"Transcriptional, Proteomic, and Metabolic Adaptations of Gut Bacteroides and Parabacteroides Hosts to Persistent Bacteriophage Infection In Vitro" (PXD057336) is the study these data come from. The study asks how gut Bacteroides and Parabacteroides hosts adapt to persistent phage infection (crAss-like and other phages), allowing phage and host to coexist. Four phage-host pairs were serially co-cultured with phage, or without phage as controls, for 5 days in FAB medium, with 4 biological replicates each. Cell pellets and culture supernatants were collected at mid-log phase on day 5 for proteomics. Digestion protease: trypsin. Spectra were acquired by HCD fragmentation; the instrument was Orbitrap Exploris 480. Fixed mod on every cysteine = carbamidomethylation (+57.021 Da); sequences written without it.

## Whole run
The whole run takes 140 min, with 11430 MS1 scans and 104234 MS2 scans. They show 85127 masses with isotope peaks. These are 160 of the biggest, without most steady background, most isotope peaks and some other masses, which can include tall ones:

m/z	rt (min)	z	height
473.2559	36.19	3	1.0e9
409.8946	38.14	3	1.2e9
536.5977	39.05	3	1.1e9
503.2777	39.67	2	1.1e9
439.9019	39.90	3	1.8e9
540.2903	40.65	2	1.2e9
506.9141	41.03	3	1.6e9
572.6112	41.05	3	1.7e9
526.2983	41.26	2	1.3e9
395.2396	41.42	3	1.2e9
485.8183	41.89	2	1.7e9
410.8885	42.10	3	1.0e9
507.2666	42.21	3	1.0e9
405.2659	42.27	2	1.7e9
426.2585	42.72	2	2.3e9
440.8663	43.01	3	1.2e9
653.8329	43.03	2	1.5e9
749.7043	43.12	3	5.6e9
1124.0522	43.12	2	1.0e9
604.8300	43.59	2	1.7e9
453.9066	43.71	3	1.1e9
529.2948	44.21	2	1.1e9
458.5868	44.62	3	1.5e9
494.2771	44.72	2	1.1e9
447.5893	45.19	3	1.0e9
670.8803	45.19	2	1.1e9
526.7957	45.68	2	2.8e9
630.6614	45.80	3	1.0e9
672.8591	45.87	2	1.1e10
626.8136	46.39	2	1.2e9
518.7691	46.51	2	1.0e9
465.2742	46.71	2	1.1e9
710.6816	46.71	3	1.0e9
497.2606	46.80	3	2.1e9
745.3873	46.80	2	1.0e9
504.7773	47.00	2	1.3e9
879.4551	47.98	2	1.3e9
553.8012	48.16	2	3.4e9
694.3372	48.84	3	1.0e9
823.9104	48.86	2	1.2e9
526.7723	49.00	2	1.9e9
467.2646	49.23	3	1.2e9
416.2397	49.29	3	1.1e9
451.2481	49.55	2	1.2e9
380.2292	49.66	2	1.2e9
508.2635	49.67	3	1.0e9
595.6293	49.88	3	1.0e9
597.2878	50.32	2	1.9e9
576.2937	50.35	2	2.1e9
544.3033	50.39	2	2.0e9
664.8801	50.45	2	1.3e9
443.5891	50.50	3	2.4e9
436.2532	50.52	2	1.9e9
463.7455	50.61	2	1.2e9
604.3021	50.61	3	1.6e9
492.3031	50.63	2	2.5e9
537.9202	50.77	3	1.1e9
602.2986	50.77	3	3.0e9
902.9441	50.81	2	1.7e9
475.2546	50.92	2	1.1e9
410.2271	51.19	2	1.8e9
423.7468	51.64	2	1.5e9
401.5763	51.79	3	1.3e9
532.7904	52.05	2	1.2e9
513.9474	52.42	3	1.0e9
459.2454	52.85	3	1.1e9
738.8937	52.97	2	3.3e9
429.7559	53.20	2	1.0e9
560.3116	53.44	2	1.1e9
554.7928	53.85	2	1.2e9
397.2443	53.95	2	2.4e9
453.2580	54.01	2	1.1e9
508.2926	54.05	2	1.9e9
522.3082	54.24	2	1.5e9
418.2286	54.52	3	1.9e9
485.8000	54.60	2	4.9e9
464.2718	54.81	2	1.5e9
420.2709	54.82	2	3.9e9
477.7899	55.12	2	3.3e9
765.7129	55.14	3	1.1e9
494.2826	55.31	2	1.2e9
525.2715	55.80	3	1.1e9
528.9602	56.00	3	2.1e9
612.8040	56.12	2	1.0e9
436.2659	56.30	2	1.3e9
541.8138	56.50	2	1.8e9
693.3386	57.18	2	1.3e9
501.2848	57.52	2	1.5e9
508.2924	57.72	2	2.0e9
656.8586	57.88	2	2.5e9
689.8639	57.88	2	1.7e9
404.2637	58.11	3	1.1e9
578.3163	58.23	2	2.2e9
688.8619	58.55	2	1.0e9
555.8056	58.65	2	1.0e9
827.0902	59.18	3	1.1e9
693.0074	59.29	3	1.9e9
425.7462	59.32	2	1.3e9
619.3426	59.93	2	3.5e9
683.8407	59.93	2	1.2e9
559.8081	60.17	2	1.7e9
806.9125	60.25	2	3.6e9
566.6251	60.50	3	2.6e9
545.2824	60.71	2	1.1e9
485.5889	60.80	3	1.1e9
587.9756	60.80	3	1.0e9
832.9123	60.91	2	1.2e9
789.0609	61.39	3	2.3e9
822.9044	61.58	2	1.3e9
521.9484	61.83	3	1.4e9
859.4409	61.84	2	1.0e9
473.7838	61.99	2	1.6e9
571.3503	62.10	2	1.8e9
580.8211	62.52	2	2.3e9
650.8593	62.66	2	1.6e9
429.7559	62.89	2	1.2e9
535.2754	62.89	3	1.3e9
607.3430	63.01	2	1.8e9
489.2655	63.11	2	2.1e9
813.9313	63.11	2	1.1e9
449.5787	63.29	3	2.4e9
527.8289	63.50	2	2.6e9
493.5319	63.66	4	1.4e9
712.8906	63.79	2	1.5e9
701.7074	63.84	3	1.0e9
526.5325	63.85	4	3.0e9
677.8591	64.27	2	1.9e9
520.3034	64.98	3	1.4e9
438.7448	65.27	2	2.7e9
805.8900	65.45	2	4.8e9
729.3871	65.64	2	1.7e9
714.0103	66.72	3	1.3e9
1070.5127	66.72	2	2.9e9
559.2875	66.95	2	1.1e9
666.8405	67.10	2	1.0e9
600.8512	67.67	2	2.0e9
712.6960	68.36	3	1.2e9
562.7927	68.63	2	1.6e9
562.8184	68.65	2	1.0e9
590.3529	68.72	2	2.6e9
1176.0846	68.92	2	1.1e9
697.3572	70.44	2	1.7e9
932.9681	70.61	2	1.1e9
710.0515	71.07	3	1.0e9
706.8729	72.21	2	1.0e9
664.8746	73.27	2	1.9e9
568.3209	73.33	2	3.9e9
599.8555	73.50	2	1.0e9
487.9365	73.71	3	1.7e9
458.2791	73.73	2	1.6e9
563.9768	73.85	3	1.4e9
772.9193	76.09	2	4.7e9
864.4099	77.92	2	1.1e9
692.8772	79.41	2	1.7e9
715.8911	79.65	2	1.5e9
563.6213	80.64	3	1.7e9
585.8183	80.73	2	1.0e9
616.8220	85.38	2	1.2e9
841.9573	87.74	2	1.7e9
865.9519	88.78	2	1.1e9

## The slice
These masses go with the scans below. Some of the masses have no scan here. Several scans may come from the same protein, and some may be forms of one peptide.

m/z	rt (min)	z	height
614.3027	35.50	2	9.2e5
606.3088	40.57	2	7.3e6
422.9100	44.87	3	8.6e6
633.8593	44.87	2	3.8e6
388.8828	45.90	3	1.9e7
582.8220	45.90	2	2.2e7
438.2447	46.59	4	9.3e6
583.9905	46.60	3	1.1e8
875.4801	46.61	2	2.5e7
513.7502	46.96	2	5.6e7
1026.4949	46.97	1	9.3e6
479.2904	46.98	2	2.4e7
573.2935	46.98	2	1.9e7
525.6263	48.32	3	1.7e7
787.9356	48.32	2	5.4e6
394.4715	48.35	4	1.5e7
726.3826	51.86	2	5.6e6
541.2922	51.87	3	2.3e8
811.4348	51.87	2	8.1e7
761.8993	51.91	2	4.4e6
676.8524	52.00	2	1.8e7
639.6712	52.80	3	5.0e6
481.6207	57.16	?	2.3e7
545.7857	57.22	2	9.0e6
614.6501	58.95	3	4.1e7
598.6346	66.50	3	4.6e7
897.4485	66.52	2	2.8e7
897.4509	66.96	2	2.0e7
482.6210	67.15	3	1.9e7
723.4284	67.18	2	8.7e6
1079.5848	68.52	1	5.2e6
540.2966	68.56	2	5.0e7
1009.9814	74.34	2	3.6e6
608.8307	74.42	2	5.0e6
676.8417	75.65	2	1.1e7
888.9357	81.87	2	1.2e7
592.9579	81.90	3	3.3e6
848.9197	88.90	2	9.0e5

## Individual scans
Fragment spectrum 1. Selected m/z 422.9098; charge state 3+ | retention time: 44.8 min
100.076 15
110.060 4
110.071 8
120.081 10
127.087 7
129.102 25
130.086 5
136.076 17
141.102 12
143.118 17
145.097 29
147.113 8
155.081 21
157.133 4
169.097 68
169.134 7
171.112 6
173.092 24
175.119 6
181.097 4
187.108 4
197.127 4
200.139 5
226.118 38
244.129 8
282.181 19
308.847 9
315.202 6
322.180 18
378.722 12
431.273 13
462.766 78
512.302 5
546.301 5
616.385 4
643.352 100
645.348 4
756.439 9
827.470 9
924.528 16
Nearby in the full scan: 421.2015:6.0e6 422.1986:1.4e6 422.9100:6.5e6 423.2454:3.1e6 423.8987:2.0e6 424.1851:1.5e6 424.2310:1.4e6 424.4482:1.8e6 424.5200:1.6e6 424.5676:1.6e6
Annotated peaks: 175.119 y1, 431.273 y4, 546.301 y5, 643.352 y6, 322.180 y6++, 756.439 y7, 378.722 y7++, 827.470 y8, 924.528 y9, 462.766 y9++, 512.302 y10++, 173.092 b2, 244.129 b3, 155.081 b2-H2O, 226.118 b3-H2O, 145.097 a2, 141.102 int. PA-CO, 143.118 int. AV-CO, 169.097 int. PA, 169.134 int. VP-CO, 171.112 int. AV, 197.127 int. VP, 200.139 int. KA, 282.181 int. PAI
Putative peptide: ATAVPAIPDKAGR [0.99]
From: DUF2961 domain-containing protein (DWX27_16335, A0AAQ0LL38, Bacteroides intestinalis)

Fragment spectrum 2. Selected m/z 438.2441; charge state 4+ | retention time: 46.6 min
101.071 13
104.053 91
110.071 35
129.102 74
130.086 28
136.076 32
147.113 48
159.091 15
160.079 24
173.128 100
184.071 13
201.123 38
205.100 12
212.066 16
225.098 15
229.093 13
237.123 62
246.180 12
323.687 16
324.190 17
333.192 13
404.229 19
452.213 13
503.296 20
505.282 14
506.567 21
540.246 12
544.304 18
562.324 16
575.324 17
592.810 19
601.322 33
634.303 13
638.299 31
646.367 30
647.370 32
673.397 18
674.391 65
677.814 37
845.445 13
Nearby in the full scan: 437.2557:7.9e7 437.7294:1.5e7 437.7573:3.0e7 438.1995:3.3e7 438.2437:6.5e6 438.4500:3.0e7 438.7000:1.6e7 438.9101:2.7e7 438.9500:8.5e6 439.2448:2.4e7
Annotated peaks: 147.113 y1, 638.299 y5, 129.102 y1-H2O, 130.086 y1-NH3, 136.076 imm. Y
Putative peptide: KVAVTGSEVLKPAYCK [0.60]
From: Na(+)-translocating NADH-quinone reductase subunit A (nqrA, A0A412NXR9, Bacteroides intestinalis), if the peptide is right

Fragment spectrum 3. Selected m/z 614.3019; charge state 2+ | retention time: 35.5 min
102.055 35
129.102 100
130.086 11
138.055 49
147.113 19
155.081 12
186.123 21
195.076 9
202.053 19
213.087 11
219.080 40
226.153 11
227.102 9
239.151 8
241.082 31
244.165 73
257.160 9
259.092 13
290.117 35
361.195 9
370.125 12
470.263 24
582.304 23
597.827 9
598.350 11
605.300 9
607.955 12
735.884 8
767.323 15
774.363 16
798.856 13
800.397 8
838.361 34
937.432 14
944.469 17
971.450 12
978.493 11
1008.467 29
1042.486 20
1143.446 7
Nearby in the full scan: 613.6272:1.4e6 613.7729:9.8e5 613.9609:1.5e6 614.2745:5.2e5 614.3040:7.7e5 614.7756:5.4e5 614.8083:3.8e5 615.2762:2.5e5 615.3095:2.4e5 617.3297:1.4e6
Annotated peaks: 147.113 y1, 971.450 y8, 1042.486 y9, 186.123 b2, 257.160 b3, 129.102 y1-H2O, 130.086 y1-NH3, 978.493 y9-CH4SO, 239.151 b3-H2O, 582.304 precursor-CH4SO++, 605.300 precursor-H2O++, 102.055 imm. E
Putative peptide: GKASQEFM(ox)SVK [0.90]
From: Na(+)-translocating NADH-quinone reductase subunit A (nqrA, A0A412NXR9, Bacteroides intestinalis)
Likely also present: AM(ox)AVASEQEM(ox)K [z=2] - 219.080 b2, 290.117 b3, 767.323 y6, 838.361 y7, 937.432 y8, 1008.467 y9

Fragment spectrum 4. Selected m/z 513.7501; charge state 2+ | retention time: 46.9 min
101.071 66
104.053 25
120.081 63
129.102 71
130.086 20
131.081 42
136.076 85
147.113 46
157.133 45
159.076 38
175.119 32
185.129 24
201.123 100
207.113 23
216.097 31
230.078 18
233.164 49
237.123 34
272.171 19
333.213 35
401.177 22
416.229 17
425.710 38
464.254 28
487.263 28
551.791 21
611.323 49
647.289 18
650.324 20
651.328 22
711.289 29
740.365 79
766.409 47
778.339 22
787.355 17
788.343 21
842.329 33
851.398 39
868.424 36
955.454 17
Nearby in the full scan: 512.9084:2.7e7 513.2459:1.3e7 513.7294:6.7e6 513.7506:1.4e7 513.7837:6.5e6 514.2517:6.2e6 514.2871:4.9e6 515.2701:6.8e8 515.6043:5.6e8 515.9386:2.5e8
Annotated peaks: 147.113 y1, 333.213 y3, 464.254 y4, 611.323 y5, 740.365 y6, 868.424 y7, 955.454 y8, 159.076 b2, 129.102 y1-H2O, 130.086 y1-NH3, 851.398 y7-NH3, 425.710 y7-H2O++, 131.081 a2, 101.071 imm. Q, 104.053 imm. M, 120.081 imm. F
Putative peptide: ASQEFMSVK [0.99]
From: Na(+)-translocating NADH-quinone reductase subunit A (nqrA, A0A412NXR9, Bacteroides intestinalis)

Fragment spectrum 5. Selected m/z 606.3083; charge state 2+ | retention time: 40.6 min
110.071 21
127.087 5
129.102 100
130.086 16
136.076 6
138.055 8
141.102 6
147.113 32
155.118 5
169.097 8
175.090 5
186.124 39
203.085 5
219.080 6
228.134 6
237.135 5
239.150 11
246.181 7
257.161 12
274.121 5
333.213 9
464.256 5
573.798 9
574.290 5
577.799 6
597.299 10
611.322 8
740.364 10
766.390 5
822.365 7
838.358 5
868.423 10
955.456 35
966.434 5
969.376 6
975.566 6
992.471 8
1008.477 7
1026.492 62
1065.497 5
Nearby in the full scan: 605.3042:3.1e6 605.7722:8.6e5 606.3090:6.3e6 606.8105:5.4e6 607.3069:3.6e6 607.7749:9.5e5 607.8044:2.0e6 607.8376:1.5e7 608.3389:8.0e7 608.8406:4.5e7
Relative to scan 3, this peptide measures about 15.99 Da lighter. The peaks in common include that scan's b2, b3 and y1. Shifted by that mass: that scan's y8 to 955.456, y9 to 1026.492.
Annotated peaks: 147.113 y1, 246.181 y2, 333.213 y3, 464.256 y4, 611.322 y5, 740.364 y6, 868.423 y7, 955.456 y8, 1026.492 y9, 577.799 y10++, 186.124 b2, 257.161 b3, 966.434 b9, 1065.497 b10, 129.102 y1-H2O, 130.086 y1-NH3, 1008.477 y9-H2O, 169.097 b2-NH3, 239.150 b3-H2O, 597.299 precursor-H2O++, 219.080 int. MS
Putative peptide: GKASQEFMSVK [0.99]
From: Na(+)-translocating NADH-quinone reductase subunit A (nqrA, A0A412NXR9, Bacteroides intestinalis)

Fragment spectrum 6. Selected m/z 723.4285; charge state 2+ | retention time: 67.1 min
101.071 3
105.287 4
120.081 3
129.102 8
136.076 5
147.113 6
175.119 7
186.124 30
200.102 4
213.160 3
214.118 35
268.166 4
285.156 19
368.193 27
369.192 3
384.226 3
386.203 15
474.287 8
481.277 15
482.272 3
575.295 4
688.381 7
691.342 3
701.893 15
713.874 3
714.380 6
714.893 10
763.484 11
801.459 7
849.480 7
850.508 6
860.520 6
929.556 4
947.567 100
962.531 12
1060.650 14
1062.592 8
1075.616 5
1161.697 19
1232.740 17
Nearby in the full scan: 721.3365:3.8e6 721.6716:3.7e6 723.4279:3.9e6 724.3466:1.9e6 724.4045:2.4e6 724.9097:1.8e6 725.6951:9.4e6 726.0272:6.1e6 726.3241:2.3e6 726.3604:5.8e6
Annotated peaks: 147.113 y1, 763.484 y7, 850.508 y8, 947.567 y9, 474.287 y9++, 1060.650 y10, 1161.697 y11, 1232.740 y12, 214.118 b2, 285.156 b3, 386.203 b4, 129.102 y1-H2O, 929.556 y9-H2O, 368.193 b4-H2O, 481.277 b5-H2O, 186.124 a2, 575.295 int. PSPVGH
Putative peptide: NVATLPSPVGHILK [0.99]
From: Gamma-glutamyl phosphate reductase (proA, A0AAQ0RQF1, Bacteroides intestinalis)

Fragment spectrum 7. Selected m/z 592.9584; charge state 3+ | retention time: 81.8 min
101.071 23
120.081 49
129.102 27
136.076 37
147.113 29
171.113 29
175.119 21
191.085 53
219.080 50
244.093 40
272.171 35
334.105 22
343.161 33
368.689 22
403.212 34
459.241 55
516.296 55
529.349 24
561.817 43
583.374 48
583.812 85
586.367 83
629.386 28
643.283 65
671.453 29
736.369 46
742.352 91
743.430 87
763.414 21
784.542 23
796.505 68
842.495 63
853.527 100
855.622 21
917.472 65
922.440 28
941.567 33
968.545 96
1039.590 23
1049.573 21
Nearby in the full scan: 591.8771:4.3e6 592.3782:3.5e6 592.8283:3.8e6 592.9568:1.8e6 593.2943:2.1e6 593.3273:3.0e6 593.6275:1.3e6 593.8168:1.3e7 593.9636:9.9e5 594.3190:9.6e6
Annotated peaks: 147.113 y1, 736.369 y6, 368.689 y6++, 922.440 y8, 643.283 b5, 742.352 b6, 129.102 y1-H2O, 101.071 imm. Q, 136.076 imm. Y
Putative peptide: (pyro)-QRPYDVIADPTMYPK [0.90]
From: Na(+)-translocating NADH-quinone reductase subunit A (nqrA, A0A412NXR9, Bacteroides intestinalis)
Likely also present: M(ox)ADGPLGGLLAR [z=2] - 175.119 y1, 219.080 b2, 334.105 b3, 529.349 y5, 586.367 y6, 796.505 y8, 853.527 y9, 968.545 y10, 1039.590 y11

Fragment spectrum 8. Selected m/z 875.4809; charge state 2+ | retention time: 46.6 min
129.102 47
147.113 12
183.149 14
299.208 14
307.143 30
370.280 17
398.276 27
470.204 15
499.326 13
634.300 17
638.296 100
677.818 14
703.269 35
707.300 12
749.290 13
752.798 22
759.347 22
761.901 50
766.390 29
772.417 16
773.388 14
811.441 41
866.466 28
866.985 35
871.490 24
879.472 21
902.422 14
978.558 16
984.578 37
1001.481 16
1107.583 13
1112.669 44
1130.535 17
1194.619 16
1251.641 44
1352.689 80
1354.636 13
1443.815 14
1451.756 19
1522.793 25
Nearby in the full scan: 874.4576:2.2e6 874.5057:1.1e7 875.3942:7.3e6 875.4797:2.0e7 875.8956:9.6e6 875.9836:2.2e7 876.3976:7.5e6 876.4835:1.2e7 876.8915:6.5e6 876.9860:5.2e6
Annotated peaks: 147.113 y1, 307.143 y2, 470.204 y3, 638.296 y5, 766.390 y6, 879.472 y7, 1107.583 y9, 1194.619 y10, 1251.641 y11, 1352.689 y12, 1451.756 y13, 1522.793 y14, 761.901 y14++, 811.441 y15++, 299.208 b3, 398.276 b4, 499.326 b5, 772.417 b8, 871.490 b9, 984.578 b10, 1112.669 b11, 1443.815 b14, 129.102 y1-H2O, 370.280 a4
Putative peptide: KVAVTGSEVLKPAYCK [0.99]
From: Na(+)-translocating NADH-quinone reductase subunit A (nqrA, A0A412NXR9, Bacteroides intestinalis)

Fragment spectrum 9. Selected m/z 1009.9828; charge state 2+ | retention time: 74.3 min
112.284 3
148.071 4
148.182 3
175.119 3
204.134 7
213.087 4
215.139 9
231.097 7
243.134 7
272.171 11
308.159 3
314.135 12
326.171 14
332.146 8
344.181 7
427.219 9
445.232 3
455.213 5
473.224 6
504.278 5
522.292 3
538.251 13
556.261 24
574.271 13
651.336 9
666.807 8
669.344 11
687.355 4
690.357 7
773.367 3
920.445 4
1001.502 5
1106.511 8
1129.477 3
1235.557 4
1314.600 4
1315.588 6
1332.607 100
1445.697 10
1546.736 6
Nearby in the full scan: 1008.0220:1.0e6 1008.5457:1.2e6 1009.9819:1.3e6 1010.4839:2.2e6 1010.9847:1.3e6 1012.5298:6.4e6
Annotated peaks: 204.134 y2, 504.278 y5, 690.357 y6, 920.445 y8, 1106.511 y10, 1235.557 y11, 1332.607 y12, 666.807 y12++, 1445.697 y13, 1546.736 y14, 243.134 b2, 344.181 b3, 473.224 b4, 574.271 b5, 687.355 b6, 1314.600 y12-H2O, 1315.588 y12-NH3, 326.171 b3-H2O, 455.213 b4-H2O, 556.261 b5-H2O, 669.344 b6-H2O, 215.139 a2, 445.232 a4, 213.087 int. TE-H2O, 231.097 int. TE, 314.135 int. TET-H2O, 332.146 int. TET
Putative peptide: EITETLPEGETEWNSVGK [0.99]
From: DUF2961 domain-containing protein (DWX27_16335, A0AAQ0LL38, Bacteroides intestinalis)

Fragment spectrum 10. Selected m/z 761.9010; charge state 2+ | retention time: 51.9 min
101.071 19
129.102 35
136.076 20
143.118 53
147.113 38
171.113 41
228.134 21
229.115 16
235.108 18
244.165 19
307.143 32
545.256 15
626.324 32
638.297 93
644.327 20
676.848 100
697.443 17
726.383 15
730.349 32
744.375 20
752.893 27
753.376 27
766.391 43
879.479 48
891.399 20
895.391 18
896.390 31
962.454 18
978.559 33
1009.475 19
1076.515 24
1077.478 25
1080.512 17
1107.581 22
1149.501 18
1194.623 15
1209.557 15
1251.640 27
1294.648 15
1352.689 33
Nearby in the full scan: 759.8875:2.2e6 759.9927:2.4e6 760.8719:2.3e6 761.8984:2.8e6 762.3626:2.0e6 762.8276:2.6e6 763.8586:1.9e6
Relative to scan 8, the neutral mass is about 227.16 Da lighter. Shared peaks include that scan's y2, y5, y6, y7, y9, y10, y11 and y12. Shifted by that mass: scan 8's b4 to 171.113 (b2 here), b8 to 545.256 (b6 here), b9 to 644.327 (b7 here).
Annotated peaks: 147.113 y1, 307.143 y2, 638.297 y5, 766.391 y6, 879.479 y7, 1107.581 y9, 1194.623 y10, 1251.640 y11, 626.324 y11++, 1352.689 y12, 676.848 y12++, 726.383 y13++, 171.113 b2, 545.256 b6, 644.327 b7, 129.102 y1-H2O, 143.118 a2, 244.165 a3, 752.893 precursor-H2O++, 235.108 int. AY, 136.076 imm. Y
Putative peptide: AVTGSEVLKPAYCK [0.99]
From: Na(+)-translocating NADH-quinone reductase subunit A (nqrA, A0A412NXR9, Bacteroides intestinalis)

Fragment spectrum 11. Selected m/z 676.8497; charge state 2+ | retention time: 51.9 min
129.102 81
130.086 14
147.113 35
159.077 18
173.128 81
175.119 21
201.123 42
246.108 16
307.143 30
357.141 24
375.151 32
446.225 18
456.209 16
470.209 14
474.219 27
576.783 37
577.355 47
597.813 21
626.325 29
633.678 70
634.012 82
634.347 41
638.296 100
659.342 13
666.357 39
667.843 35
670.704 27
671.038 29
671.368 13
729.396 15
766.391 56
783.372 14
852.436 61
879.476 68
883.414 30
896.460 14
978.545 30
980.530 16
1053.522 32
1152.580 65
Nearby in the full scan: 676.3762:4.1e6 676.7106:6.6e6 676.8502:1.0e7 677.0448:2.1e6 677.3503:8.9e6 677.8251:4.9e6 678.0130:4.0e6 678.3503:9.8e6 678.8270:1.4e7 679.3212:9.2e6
Against scan 10, this peptide measures about 170.10 Da lighter. The peaks in common include that scan's y1, y2, y5, y6, y7 and y11++. Moved by the same mass: that scan's b6 to 375.151 (b4 here), b7 to 474.219 (b5 here).
Annotated peaks: 147.113 y1, 307.143 y2, 470.209 y3, 638.296 y5, 766.391 y6, 879.476 y7, 978.545 y8, 597.813 y10++, 626.325 y11++, 159.077 b2, 246.108 b3, 375.151 b4, 474.219 b5, 129.102 y1-H2O, 130.086 y1-NH3, 357.141 b4-H2O, 456.209 b5-H2O, 446.225 a5, 667.843 precursor-H2O++
Putative peptide: TGSEVLKPAYCK [0.99]
From: Na(+)-translocating NADH-quinone reductase subunit A (nqrA, A0A412NXR9, Bacteroides intestinalis)

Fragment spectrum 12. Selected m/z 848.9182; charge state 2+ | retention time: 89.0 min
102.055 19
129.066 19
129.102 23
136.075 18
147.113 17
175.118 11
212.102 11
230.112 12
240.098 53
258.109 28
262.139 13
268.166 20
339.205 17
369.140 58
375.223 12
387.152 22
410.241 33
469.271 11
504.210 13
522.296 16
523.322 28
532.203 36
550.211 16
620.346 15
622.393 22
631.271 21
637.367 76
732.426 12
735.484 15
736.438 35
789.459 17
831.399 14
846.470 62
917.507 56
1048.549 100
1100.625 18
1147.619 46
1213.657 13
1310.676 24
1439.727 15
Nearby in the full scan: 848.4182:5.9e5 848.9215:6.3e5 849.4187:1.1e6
Annotated peaks: 147.113 y1, 262.139 y2, 375.223 y3, 522.296 y4, 732.426 y6, 789.459 y7, 846.470 y8, 917.507 y9, 1048.549 y10, 1147.619 y11, 1310.676 y12, 1439.727 y13, 258.109 b2, 387.152 b3, 550.211 b4, 129.102 y1-H2O, 240.098 b2-H2O, 369.140 b3-H2O, 532.203 b4-H2O, 631.271 b5-H2O, 102.055 a1, 230.112 a2, 129.066 int. AG, 212.102 int. GGP, 268.166 int. GPL, 136.075 imm. Y
Putative peptide: EQEYVMAGGPLFIDK [0.99]
From: Na(+)-translocating NADH-quinone reductase subunit A (nqrA, A0A412NXR9, Bacteroides intestinalis)

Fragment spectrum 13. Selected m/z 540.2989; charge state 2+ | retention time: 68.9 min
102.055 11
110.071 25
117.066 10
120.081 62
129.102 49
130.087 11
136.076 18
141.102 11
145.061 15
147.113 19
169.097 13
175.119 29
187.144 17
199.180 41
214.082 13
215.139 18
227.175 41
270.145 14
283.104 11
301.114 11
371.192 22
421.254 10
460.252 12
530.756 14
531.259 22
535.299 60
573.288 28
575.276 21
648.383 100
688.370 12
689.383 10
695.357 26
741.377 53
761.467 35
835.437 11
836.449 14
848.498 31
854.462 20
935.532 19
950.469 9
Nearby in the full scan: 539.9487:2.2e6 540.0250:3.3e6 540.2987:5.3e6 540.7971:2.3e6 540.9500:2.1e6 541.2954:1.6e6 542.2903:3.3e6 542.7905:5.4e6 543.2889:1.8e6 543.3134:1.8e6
Annotated peaks: 175.119 y1, 421.254 y3, 535.299 y4, 648.383 y5, 761.467 y6, 848.498 y7, 935.532 y8, 145.061 b2, 214.082 b3-H2O, 301.114 b4-H2O, 117.066 a2, 199.180 int. LI-CO, 227.175 int. LI, 120.081 imm. F
Putative peptide: GSSSLINFVR [0.90]
From: Gamma-glutamyl phosphate reductase (proA, A0AAQ0RQF1, Bacteroides intestinalis)

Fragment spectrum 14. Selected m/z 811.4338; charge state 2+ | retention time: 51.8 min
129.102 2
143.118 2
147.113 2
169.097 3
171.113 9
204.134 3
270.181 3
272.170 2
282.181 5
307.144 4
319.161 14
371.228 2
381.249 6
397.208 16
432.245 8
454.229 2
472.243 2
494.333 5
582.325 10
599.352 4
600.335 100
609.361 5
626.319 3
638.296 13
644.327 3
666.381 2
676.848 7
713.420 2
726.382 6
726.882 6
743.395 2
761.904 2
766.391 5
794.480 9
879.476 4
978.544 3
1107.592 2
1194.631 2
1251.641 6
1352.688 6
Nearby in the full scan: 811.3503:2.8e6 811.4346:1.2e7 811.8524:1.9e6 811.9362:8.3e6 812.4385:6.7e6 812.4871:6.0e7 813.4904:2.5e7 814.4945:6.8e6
Against scan 10, this peptide measures about 99.07 Da heavier. Recurring here: scan 10's y6, y7, y9, y11, y11++, y12, y12++ and y13++. Moved by the same mass: scan 10's b2 to 270.181 (b3 here), b6 to 644.327 (b7 here), b7 to 743.395 (b8 here).
Annotated peaks: 147.113 y1, 307.144 y2, 638.296 y5, 766.391 y6, 879.476 y7, 978.544 y8, 1107.592 y9, 1251.641 y11, 626.319 y11++, 1352.688 y12, 676.848 y12++, 726.382 y13++, 761.904 y14++, 171.113 b2, 270.181 b3, 371.228 b4, 644.327 b7, 743.395 b8, 129.102 y1-H2O, 143.118 a2, 726.882 y13++ M+1
Putative peptide: VAVTGSEVLKPAYCK [0.99]
From: Na(+)-translocating NADH-quinone reductase subunit A (nqrA, A0A412NXR9, Bacteroides intestinalis)

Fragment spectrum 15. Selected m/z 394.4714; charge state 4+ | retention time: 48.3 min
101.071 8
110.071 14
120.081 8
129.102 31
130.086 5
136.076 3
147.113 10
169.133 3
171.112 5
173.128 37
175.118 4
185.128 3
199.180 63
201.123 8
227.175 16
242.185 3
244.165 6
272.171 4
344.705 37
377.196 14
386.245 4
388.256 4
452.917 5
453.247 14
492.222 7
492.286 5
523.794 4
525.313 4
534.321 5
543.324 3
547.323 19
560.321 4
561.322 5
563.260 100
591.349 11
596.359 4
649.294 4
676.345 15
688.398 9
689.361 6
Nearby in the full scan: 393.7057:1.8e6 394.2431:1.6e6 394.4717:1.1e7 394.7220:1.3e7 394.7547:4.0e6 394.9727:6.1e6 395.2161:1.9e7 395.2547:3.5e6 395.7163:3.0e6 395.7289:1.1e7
Annotated peaks: 147.113 y1, 388.256 y3, 525.313 y4, 596.359 y5, 523.794 y9++, 201.123 b2, 129.102 y1-H2O, 130.086 y1-NH3, 173.128 a2, 101.071 imm. Q, 110.071 imm. H
Putative peptide: TVQSIHEAIAHIQK [0.90]
From: Gamma-glutamyl phosphate reductase (proA, A0AAQ0RQF1, Bacteroides intestinalis)

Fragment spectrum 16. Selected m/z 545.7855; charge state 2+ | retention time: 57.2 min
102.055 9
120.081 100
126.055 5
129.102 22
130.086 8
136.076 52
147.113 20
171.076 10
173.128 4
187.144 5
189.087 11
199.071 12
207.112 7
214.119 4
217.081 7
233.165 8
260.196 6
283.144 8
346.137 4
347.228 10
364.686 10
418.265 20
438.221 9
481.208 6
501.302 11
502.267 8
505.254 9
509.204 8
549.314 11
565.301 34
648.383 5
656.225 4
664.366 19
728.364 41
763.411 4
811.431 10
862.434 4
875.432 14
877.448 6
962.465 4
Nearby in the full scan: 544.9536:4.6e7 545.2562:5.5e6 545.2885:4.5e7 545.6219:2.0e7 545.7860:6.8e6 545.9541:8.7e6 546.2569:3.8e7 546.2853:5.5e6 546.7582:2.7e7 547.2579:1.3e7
Annotated peaks: 549.314 y5, 648.383 y6, 763.411 y7, 877.448 y8, 214.119 b2, 120.081 imm. F
Putative peptide: VNNDVGFLGR [0.90]
From: DUF2961 domain-containing protein (DWX27_16335, A0AAQ0LL38, Bacteroides intestinalis)
Likely also present: ESFYM(ox)ASLK [z=2] - 147.113 y1, 217.081 b2, 260.196 y2, 347.228 y3, 418.265 y4, 565.301 y5, 728.364 y6, 875.432 y7, 962.465 y8

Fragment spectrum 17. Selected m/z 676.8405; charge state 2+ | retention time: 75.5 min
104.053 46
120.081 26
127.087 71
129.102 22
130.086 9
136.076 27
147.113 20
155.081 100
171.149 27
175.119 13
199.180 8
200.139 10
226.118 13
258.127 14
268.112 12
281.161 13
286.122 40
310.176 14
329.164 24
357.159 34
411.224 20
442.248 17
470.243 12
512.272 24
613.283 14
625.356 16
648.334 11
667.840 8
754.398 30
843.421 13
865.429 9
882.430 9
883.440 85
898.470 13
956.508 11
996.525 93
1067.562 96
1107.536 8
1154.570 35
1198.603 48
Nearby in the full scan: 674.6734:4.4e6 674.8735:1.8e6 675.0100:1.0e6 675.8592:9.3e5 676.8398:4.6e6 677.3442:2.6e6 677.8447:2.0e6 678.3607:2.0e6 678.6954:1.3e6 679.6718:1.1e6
Annotated peaks: 147.113 y1, 310.176 y2, 411.224 y3, 512.272 y4, 625.356 y5, 754.398 y6, 883.440 y7, 996.525 y8, 1067.562 y9, 1198.603 y10, 648.334 y11++, 155.081 b2, 286.122 b3, 357.159 b4, 470.243 b5, 129.102 y1-H2O, 130.086 y1-NH3, 865.429 y7-H2O, 268.112 b3-H2O, 127.087 a2, 258.127 a3, 329.164 a4, 442.248 a5, 667.840 precursor-H2O++, 104.053 imm. M, 136.076 imm. Y
Putative peptide: GPMALEELTTYK [0.99]
From: Gamma-glutamyl phosphate reductase (proA, A0AAQ0RQF1, Bacteroides intestinalis)

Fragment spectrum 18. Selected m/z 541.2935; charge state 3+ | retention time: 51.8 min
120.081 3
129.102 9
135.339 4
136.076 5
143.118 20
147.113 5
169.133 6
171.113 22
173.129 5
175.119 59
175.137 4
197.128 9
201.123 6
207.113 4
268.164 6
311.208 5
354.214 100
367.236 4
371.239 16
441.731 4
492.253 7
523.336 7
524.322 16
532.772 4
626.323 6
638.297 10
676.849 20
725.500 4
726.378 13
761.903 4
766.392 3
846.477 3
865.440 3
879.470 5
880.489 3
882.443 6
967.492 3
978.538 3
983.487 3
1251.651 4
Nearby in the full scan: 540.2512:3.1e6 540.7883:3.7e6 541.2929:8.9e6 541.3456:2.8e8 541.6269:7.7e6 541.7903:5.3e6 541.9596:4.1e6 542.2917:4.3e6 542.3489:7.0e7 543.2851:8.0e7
Same neutral mass as scan 14, at another charge and at about the same time. The peaks in common include that scan's y6, y7, y8, y11, y11++, y12++, y13++ and y14++.
Annotated peaks: 147.113 y1, 638.297 y5, 766.392 y6, 879.470 y7, 978.538 y8, 1251.651 y11, 626.323 y11++, 676.849 y12++, 726.378 y13++, 761.903 y14++, 171.113 b2, 129.102 y1-H2O, 143.118 a2, 136.076 imm. Y
Putative peptide: VAVTGSEVLKPAYCK [0.99]
From: Na(+)-translocating NADH-quinone reductase subunit A (nqrA, A0A412NXR9, Bacteroides intestinalis)

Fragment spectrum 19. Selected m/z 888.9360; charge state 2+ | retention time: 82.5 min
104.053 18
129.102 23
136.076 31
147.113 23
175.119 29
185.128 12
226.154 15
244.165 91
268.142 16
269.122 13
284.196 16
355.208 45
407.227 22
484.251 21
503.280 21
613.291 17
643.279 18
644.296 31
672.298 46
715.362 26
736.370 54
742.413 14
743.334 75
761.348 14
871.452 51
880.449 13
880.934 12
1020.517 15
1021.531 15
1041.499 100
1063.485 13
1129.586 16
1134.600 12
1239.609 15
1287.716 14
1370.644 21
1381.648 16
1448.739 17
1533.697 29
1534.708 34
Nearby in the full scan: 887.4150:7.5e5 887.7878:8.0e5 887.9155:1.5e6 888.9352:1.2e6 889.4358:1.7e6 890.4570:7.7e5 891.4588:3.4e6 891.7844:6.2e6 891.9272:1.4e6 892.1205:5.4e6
Same neutral mass as scan 7, at another charge. Shared peaks include scan 7's b5, y1 and y6.
Annotated peaks: 147.113 y1, 244.165 y2, 407.227 y3, 736.370 y6, 1134.600 y10, 268.142 b2, 643.279 b5, 1041.499 b9, 1239.609 b11, 1370.644 b12, 1533.697 b13, 129.102 y1-H2O, 226.154 y2-H2O, 185.128 int. IA, 284.196 int. VIA, 104.053 imm. M, 136.076 imm. Y, 1534.708 b13 M+1
Putative peptide: (pyro)-QRPYDVIADPTMYPK [0.99]
From: Na(+)-translocating NADH-quinone reductase subunit A (nqrA, A0A412NXR9, Bacteroides intestinalis)

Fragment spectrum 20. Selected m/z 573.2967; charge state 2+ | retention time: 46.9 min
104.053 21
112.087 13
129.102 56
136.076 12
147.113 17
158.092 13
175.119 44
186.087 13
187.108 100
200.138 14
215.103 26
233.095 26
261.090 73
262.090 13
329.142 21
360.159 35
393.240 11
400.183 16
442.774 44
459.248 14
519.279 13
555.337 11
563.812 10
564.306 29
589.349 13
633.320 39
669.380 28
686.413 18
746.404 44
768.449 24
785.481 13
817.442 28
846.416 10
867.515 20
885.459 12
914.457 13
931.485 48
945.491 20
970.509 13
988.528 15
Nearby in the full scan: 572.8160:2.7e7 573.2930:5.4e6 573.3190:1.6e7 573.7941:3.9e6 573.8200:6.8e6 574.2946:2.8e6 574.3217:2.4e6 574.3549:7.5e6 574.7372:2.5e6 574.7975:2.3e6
Annotated peaks: 147.113 y1, 519.279 y5, 633.320 y6, 746.404 y7, 817.442 y8, 931.485 y9, 215.103 b2, 329.142 b3, 400.183 b4, 129.102 y1-H2O, 914.457 y9-NH3, 187.108 a2
Putative peptide: DVNALNGESVK [0.90]
From: Na(+)-translocating NADH-quinone reductase subunit A (nqrA, A0A412NXR9, Bacteroides intestinalis)

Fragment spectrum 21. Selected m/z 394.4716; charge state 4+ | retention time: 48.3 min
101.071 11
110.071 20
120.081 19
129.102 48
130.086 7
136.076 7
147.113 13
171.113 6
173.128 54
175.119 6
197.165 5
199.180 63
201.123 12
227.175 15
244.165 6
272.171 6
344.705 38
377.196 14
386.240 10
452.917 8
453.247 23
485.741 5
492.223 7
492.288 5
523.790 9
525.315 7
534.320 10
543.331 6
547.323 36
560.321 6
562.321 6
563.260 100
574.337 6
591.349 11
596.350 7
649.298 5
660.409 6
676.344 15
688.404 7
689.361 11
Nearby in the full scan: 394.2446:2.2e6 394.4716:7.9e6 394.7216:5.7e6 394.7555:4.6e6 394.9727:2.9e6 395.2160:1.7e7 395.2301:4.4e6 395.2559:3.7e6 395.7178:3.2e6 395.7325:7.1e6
The same precursor as scan 15 and at about the same time. Shared peaks include that scan's b2, y1, y4, y5 and y9++.
Annotated peaks: 147.113 y1, 525.315 y4, 596.350 y5, 523.790 y9++, 201.123 b2, 129.102 y1-H2O, 130.086 y1-NH3, 173.128 a2, 101.071 imm. Q, 110.071 imm. H
Putative peptide: TVQSIHEAIAHIQK [0.90]
From: Gamma-glutamyl phosphate reductase (proA, A0AAQ0RQF1, Bacteroides intestinalis)

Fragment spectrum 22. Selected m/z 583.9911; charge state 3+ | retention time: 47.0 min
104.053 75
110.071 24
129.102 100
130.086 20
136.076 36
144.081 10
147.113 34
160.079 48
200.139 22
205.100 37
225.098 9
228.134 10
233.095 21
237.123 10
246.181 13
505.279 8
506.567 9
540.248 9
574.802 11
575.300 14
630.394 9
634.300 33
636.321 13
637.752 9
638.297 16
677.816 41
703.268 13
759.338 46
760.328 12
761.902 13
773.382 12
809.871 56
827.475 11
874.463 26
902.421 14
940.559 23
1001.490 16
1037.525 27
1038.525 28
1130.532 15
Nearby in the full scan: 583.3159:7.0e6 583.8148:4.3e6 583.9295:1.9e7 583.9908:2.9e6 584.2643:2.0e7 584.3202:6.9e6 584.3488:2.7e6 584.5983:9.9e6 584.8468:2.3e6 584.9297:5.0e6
Same neutral mass as scan 8, at another charge and at about the same time. The peaks in common include that scan's y1, y5 and y14++.
Annotated peaks: 147.113 y1, 638.297 y5, 761.902 y14++, 129.102 y1-H2O, 130.086 y1-NH3, 136.076 imm. Y
Putative peptide: KVAVTGSEVLKPAYCK [0.60]
From: Na(+)-translocating NADH-quinone reductase subunit A (nqrA, A0A412NXR9, Bacteroides intestinalis), if the peptide is right
Likely also present: MTYSHEVEHMCVVK [z=3] - 233.095 b2, 246.181 y2, 505.279 y4, 636.321 y5, 773.382 y6, 902.421 y7, 1001.490 y8, 1130.532 y9

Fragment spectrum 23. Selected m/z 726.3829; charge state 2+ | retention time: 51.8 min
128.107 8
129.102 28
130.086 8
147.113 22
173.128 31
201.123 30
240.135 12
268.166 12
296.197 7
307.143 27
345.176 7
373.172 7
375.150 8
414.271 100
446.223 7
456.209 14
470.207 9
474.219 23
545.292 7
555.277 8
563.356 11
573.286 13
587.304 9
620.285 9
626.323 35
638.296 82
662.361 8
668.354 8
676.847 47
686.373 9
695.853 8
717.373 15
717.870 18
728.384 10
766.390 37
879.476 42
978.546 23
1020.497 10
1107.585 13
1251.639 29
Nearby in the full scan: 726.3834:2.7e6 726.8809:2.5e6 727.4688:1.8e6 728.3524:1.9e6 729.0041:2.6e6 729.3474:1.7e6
Compared with scan 10, this peptide measures about 71.04 Da lighter. Shared peaks include that scan's y2, y5, y6, y7, y9, y11, y11++ and y12++. Moved by the same mass: that scan's b6 to 474.219 (b5 here), b7 to 573.286 (b6 here).
Annotated peaks: 147.113 y1, 307.143 y2, 470.207 y3, 638.296 y5, 766.390 y6, 879.476 y7, 978.546 y8, 1107.585 y9, 1251.639 y11, 626.323 y11++, 676.847 y12++, 201.123 b2, 345.176 b4, 474.219 b5, 573.286 b6, 686.373 b7, 129.102 y1-H2O, 130.086 y1-NH3, 545.292 y9-H2O++, 240.135 b3-H2O, 456.209 b5-H2O, 555.277 b6-H2O, 668.354 b7-H2O, 173.128 a2, 446.223 a5, 717.373 precursor-H2O++, 717.870 precursor-NH3++, 373.172 int. GSEV, 375.150 int. TGSE
Putative peptide: VTGSEVLKPAYCK [0.99]
From: Na(+)-translocating NADH-quinone reductase subunit A (nqrA, A0A412NXR9, Bacteroides intestinalis)

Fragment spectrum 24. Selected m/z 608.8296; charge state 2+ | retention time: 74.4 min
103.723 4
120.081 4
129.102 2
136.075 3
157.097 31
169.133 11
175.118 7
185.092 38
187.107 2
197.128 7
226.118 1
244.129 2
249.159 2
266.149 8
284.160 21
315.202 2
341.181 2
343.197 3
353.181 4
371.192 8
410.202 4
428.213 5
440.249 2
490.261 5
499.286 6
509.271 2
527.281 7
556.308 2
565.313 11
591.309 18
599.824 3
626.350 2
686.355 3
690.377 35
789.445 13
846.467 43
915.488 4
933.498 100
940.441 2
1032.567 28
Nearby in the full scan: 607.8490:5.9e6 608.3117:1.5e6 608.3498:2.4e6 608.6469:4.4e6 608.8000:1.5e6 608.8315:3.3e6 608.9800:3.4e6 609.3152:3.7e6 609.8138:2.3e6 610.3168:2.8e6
Annotated peaks: 175.118 y1, 490.261 y4, 591.309 y5, 690.377 y6, 789.445 y7, 846.467 y8, 933.498 y9, 1032.567 y10, 565.313 y11++, 185.092 b2, 284.160 b3, 371.192 b4, 428.213 b5, 527.281 b6, 626.350 b7, 915.488 y9-H2O, 556.308 y11-H2O++, 266.149 b3-H2O, 353.181 b4-H2O, 410.202 b5-H2O, 509.271 b6-H2O, 157.097 a2, 343.197 a4, 499.286 a6, 599.824 precursor-H2O++, 169.133 int. PV-CO, 187.107 int. VS, 197.128 int. PV, 226.118 int. VSG-H2O, 244.129 int. VSG, 341.181 int. PVSG, 440.249 int. PVSGV
Putative peptide: SPVSGVVTSVER [0.99]
From: Na(+)-translocating NADH-quinone reductase subunit A (nqrA, A0A412NXR9, Bacteroides intestinalis)

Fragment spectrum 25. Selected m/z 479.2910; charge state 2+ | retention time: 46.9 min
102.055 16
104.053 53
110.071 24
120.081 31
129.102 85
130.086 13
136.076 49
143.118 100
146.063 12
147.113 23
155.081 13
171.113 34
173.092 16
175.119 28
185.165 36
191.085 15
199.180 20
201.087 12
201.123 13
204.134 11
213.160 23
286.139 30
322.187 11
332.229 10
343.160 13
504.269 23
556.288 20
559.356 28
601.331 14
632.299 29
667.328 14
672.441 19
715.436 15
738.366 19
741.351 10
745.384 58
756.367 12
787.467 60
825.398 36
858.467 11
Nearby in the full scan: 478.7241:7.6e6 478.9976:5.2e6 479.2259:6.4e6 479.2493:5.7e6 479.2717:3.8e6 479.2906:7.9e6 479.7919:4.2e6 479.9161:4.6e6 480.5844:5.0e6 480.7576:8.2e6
Annotated peaks: 147.113 y1, 204.134 y2, 332.229 y3, 559.356 y5, 672.441 y6, 787.467 y7, 171.113 b2, 286.139 b3, 129.102 y1-H2O, 130.086 y1-NH3, 143.118 a2, 343.160 int. DIN
Putative peptide: GLDINLKGK [0.99]
From: Na(+)-translocating NADH-quinone reductase subunit A (nqrA, A0A412NXR9, Bacteroides intestinalis)
Likely also present: MSAYELDK [z=2] - 504.269 y4, 667.328 y5, 738.366 y6, 825.398 y7

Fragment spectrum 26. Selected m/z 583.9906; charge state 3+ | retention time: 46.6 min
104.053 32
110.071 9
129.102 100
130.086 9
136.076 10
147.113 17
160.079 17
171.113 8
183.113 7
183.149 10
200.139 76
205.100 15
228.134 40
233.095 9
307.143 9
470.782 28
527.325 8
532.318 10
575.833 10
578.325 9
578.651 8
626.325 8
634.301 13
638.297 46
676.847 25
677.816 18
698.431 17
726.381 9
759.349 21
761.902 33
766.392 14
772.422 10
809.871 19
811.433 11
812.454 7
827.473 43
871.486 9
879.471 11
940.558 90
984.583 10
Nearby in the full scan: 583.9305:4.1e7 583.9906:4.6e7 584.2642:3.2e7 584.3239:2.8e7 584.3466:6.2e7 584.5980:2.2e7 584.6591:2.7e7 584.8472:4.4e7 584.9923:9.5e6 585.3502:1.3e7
Same neutral mass as scan 8, in a different charge state and at about the same time. Recurring here: scan 8's b9, y1, y2, y5, y6, y7, y14++ and y15++.
Annotated peaks: 147.113 y1, 307.143 y2, 638.297 y5, 766.392 y6, 879.471 y7, 626.325 y11++, 676.847 y12++, 726.381 y13++, 761.902 y14++, 811.433 y15++, 772.422 b8, 871.486 b9, 129.102 y1-H2O, 130.086 y1-NH3, 136.076 imm. Y
Putative peptide: KVAVTGSEVLKPAYCK [0.99]
From: Na(+)-translocating NADH-quinone reductase subunit A (nqrA, A0A412NXR9, Bacteroides intestinalis)

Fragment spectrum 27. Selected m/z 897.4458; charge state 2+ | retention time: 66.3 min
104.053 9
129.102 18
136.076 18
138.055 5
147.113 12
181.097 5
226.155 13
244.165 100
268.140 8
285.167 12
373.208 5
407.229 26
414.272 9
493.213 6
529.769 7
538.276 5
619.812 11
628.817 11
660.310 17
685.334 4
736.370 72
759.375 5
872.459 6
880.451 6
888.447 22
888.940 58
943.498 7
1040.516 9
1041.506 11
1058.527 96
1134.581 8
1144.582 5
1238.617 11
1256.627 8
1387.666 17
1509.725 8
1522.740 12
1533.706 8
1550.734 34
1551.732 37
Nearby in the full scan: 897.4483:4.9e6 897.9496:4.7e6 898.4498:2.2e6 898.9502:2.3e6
Relative to scan 19, this peptide measures about 17.02 Da heavier. Recurring here: scan 19's y1, y2, y3, y6 and y10. Shifted by that mass: scan 19's b2 to 285.167, b5 to 660.310, b9 to 1058.527, b11 to 1256.627, b12 to 1387.666.
Annotated peaks: 147.113 y1, 244.165 y2, 407.229 y3, 736.370 y6, 1134.581 y10, 1509.725 y13, 285.167 b2, 660.310 b5, 759.375 b6, 872.459 b7, 943.498 b8, 1058.527 b9, 529.769 b9++, 1256.627 b11, 628.817 b11++, 1387.666 b12, 1550.734 b13, 129.102 y1-H2O, 226.155 y2-H2O, 268.140 b2-NH3, 1040.516 b9-H2O, 1041.506 b9-NH3, 1238.617 b11-H2O, 619.812 b11-H2O++, 685.334 b12-H2O++, 1533.706 b13-NH3, 1522.740 a13, 888.447 precursor-H2O++, 888.940 precursor-NH3++, 493.213 int. PTMY, 104.053 imm. M, 136.076 imm. Y, 1551.732 b13 M+1
Putative peptide: QRPYDVIADPTMYPK [0.99]
From: Na(+)-translocating NADH-quinone reductase subunit A (nqrA, A0A412NXR9, Bacteroides intestinalis)

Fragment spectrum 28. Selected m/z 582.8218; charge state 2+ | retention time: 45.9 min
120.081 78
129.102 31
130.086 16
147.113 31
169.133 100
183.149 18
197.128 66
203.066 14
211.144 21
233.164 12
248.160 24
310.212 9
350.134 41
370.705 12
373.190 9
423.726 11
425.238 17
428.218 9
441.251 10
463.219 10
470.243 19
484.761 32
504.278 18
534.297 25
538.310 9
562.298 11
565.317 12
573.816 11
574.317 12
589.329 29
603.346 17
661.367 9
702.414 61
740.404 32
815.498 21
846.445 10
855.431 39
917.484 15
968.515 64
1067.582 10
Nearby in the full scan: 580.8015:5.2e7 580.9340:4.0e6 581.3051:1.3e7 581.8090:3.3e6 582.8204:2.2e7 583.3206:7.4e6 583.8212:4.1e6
Annotated peaks: 147.113 y1, 589.329 y5, 702.414 y6, 815.498 y7, 203.066 b2, 350.134 b3, 463.219 b4, 129.102 y1-H2O, 130.086 y1-NH3, 573.816 precursor-H2O++, 120.081 imm. F, 574.317 precursor-H2O++ M+1
Putative peptide: SDFILAENKK [0.90]
From: Gamma-glutamyl phosphate reductase (proA, A0AAQ0RQF1, Bacteroides intestinalis)

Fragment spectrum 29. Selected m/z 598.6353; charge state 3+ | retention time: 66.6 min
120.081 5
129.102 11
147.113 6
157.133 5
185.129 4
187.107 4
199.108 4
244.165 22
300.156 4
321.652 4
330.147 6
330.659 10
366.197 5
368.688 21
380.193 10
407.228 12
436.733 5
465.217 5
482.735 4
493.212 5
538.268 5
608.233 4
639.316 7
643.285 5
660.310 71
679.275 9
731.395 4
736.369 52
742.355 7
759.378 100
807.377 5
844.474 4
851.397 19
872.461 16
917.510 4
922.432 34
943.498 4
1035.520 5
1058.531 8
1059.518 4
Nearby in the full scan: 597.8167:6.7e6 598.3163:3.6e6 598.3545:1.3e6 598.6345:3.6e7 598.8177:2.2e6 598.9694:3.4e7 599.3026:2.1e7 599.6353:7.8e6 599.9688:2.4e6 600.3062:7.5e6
The same neutral mass as scan 27, at another charge and at about the same time. The peaks in common include scan 27's b6, b7, b8, b9, y1, y2, y3 and y6.
Annotated peaks: 147.113 y1, 244.165 y2, 407.228 y3, 538.268 y4, 639.316 y5, 736.369 y6, 368.688 y6++, 851.397 y7, 922.432 y8, 1035.520 y9, 660.310 b5, 330.659 b5++, 759.378 b6, 380.193 b6++, 872.461 b7, 436.733 b7++, 943.498 b8, 1058.531 b9, 129.102 y1-H2O, 643.285 b5-NH3, 321.652 b5-H2O++, 742.355 b6-NH3, 157.133 int. IA-CO, 185.129 int. IA, 199.108 int. PT, 300.156 int. IAD, 330.147 int. PTM, 493.212 int. PTMY
Putative peptide: QRPYDVIADPTMYPK [0.99]
From: Na(+)-translocating NADH-quinone reductase subunit A (nqrA, A0A412NXR9, Bacteroides intestinalis)

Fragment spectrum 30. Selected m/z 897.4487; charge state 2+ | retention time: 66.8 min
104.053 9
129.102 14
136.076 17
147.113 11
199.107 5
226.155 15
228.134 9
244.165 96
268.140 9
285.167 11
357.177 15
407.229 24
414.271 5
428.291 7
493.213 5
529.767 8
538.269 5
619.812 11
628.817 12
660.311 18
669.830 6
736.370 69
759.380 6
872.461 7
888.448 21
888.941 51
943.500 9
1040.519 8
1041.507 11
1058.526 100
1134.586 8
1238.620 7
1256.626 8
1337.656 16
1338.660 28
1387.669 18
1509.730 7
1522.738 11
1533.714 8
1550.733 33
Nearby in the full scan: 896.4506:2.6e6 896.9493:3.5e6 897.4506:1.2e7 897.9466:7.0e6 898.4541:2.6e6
Same neutral mass as scan 29, in a different charge state and at about the same time. The peaks in common include that scan's b7, b8, b9, y1, y2, y3, y4 and y6.
Annotated peaks: 147.113 y1, 244.165 y2, 407.229 y3, 538.269 y4, 736.370 y6, 1134.586 y10, 1509.730 y13, 285.167 b2, 660.311 b5, 759.380 b6, 872.461 b7, 943.500 b8, 1058.526 b9, 529.767 b9++, 1256.626 b11, 628.817 b11++, 1387.669 b12, 1550.733 b13, 129.102 y1-H2O, 226.155 y2-H2O, 268.140 b2-NH3, 1040.519 b9-H2O, 1041.507 b9-NH3, 1238.620 b11-H2O, 619.812 b11-H2O++, 1533.714 b13-NH3, 1522.738 a13, 888.448 precursor-H2O++, 888.941 precursor-NH3++, 199.107 int. PT, 493.213 int. PTMY, 104.053 imm. M, 136.076 imm. Y
Putative peptide: QRPYDVIADPTMYPK [0.99]
From: Na(+)-translocating NADH-quinone reductase subunit A (nqrA, A0A412NXR9, Bacteroides intestinalis)

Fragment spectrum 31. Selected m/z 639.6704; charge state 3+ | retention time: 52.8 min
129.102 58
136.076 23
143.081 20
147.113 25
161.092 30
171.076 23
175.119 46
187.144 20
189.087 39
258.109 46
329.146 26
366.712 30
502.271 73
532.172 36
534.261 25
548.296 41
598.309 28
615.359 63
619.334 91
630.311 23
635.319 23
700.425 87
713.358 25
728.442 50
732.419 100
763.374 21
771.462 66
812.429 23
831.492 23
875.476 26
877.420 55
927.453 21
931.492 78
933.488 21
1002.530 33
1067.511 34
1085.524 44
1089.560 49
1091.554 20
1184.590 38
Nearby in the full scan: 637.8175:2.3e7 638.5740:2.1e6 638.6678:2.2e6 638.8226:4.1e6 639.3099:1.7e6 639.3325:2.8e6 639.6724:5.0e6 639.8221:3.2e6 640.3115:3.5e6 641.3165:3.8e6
Annotated peaks: no assignments
Putative peptide: no peptide assigned
Part of the spectrum fits: STSACAPTIEIK [z=2] - 147.113 y1, 189.087 b2, 700.425 y6, 771.462 y7, 931.492 y8, 1002.530 y9, 1089.560 y10

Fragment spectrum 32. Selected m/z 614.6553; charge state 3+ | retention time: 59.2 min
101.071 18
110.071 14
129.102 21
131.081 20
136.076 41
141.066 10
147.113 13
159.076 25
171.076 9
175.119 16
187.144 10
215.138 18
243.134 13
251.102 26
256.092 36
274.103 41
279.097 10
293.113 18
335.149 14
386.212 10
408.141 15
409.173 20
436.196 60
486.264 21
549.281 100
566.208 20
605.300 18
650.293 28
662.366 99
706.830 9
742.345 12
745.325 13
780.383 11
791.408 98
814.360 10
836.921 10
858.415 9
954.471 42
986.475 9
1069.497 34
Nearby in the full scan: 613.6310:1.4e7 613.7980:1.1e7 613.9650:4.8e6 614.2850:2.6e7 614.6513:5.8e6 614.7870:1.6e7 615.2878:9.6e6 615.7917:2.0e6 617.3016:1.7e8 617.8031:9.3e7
Annotated peaks: no assignments
Putative peptide: unidentified
Part of the spectrum fits: ASDYEILTCR [z=2] - 159.076 b2, 175.119 y1, 274.103 b3, 335.149 y2, 436.196 y3, 549.281 y4, 566.208 b5, 662.366 y5, 791.408 y6, 954.471 y7, 1069.497 y8

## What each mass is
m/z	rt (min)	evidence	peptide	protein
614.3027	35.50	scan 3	GKASQEFM(ox)SVK	nqrA
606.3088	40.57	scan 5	GKASQEFMSVK	nqrA
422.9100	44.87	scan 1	ATAVPAIPDKAGR	DUF2961 domain-containing protein (A0AAQ0LL38)
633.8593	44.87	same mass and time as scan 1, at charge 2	ATAVPAIPDKAGR	DUF2961 domain-containing protein (A0AAQ0LL38)
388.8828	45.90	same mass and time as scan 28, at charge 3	SDFILAENKK	proA
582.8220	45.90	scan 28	SDFILAENKK	proA
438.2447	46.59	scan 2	KVAVTGSEVLKPAYCK (uncertain)	nqrA, if the peptide is right
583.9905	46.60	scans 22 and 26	KVAVTGSEVLKPAYCK	nqrA
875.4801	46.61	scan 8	KVAVTGSEVLKPAYCK	nqrA
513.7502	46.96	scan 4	ASQEFMSVK	nqrA
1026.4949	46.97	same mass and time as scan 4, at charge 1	ASQEFMSVK	nqrA
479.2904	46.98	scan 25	GLDINLKGK	nqrA
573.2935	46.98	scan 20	DVNALNGESVK	nqrA
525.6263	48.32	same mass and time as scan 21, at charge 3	TVQSIHEAIAHIQK	proA
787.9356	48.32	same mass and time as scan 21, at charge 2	TVQSIHEAIAHIQK	proA
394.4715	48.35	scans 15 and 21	TVQSIHEAIAHIQK	proA
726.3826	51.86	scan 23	VTGSEVLKPAYCK	nqrA
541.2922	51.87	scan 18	VAVTGSEVLKPAYCK	nqrA
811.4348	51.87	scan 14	VAVTGSEVLKPAYCK	nqrA
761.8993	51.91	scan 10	AVTGSEVLKPAYCK	nqrA
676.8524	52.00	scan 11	TGSEVLKPAYCK	nqrA
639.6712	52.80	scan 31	unknown	-
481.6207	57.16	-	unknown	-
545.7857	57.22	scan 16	VNNDVGFLGR	DUF2961 domain-containing protein (A0AAQ0LL38)
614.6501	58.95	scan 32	unknown	-
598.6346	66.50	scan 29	QRPYDVIADPTMYPK	nqrA
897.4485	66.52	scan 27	QRPYDVIADPTMYPK	nqrA
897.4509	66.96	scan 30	QRPYDVIADPTMYPK	nqrA
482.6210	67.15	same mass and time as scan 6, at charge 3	NVATLPSPVGHILK	proA
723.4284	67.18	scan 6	NVATLPSPVGHILK	proA
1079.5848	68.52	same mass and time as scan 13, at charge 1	GSSSLINFVR	proA
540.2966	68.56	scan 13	GSSSLINFVR	proA
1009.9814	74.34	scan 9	EITETLPEGETEWNSVGK	DUF2961 domain-containing protein (A0AAQ0LL38)
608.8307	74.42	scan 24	SPVSGVVTSVER	nqrA
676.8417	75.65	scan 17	GPMALEELTTYK	proA
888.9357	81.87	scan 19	(pyro)-QRPYDVIADPTMYPK	nqrA
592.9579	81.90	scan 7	(pyro)-QRPYDVIADPTMYPK	nqrA
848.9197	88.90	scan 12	EQEYVMAGGPLFIDK	nqrA

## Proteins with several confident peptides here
- Scans 1, 9 and 16: 3 peptides of DUF2961 domain-containing protein (DWX27_16335, A0AAQ0LL38, Bacteroides intestinalis). These scans cover residues 195-212, 295-304 and 349-361 of its 393 residues.
- Scans 3, 4, 5, 7, 8, 10, 11, 12, 14, 18, 19, 20, 23, 24, 25, 26, 27, 29 and 30: 12 peptides of Na(+)-translocating NADH-quinone reductase subunit A (nqrA, A0A412NXR9, Bacteroides intestinalis). These scans cover residues 10-27, 50-64, 73-84, 110-120, 134-148 and 262-277 of its 450 residues. Scans 2 and 22 may belong here too.
- Scans 6, 13, 15, 17, 21 and 28: 5 peptides of Gamma-glutamyl phosphate reductase (proA, A0AAQ0RQF1, Bacteroides intestinalis). These scans cover residues 40-49, 80-93, 198-207, 320-333 and 393-404 of its 415 residues.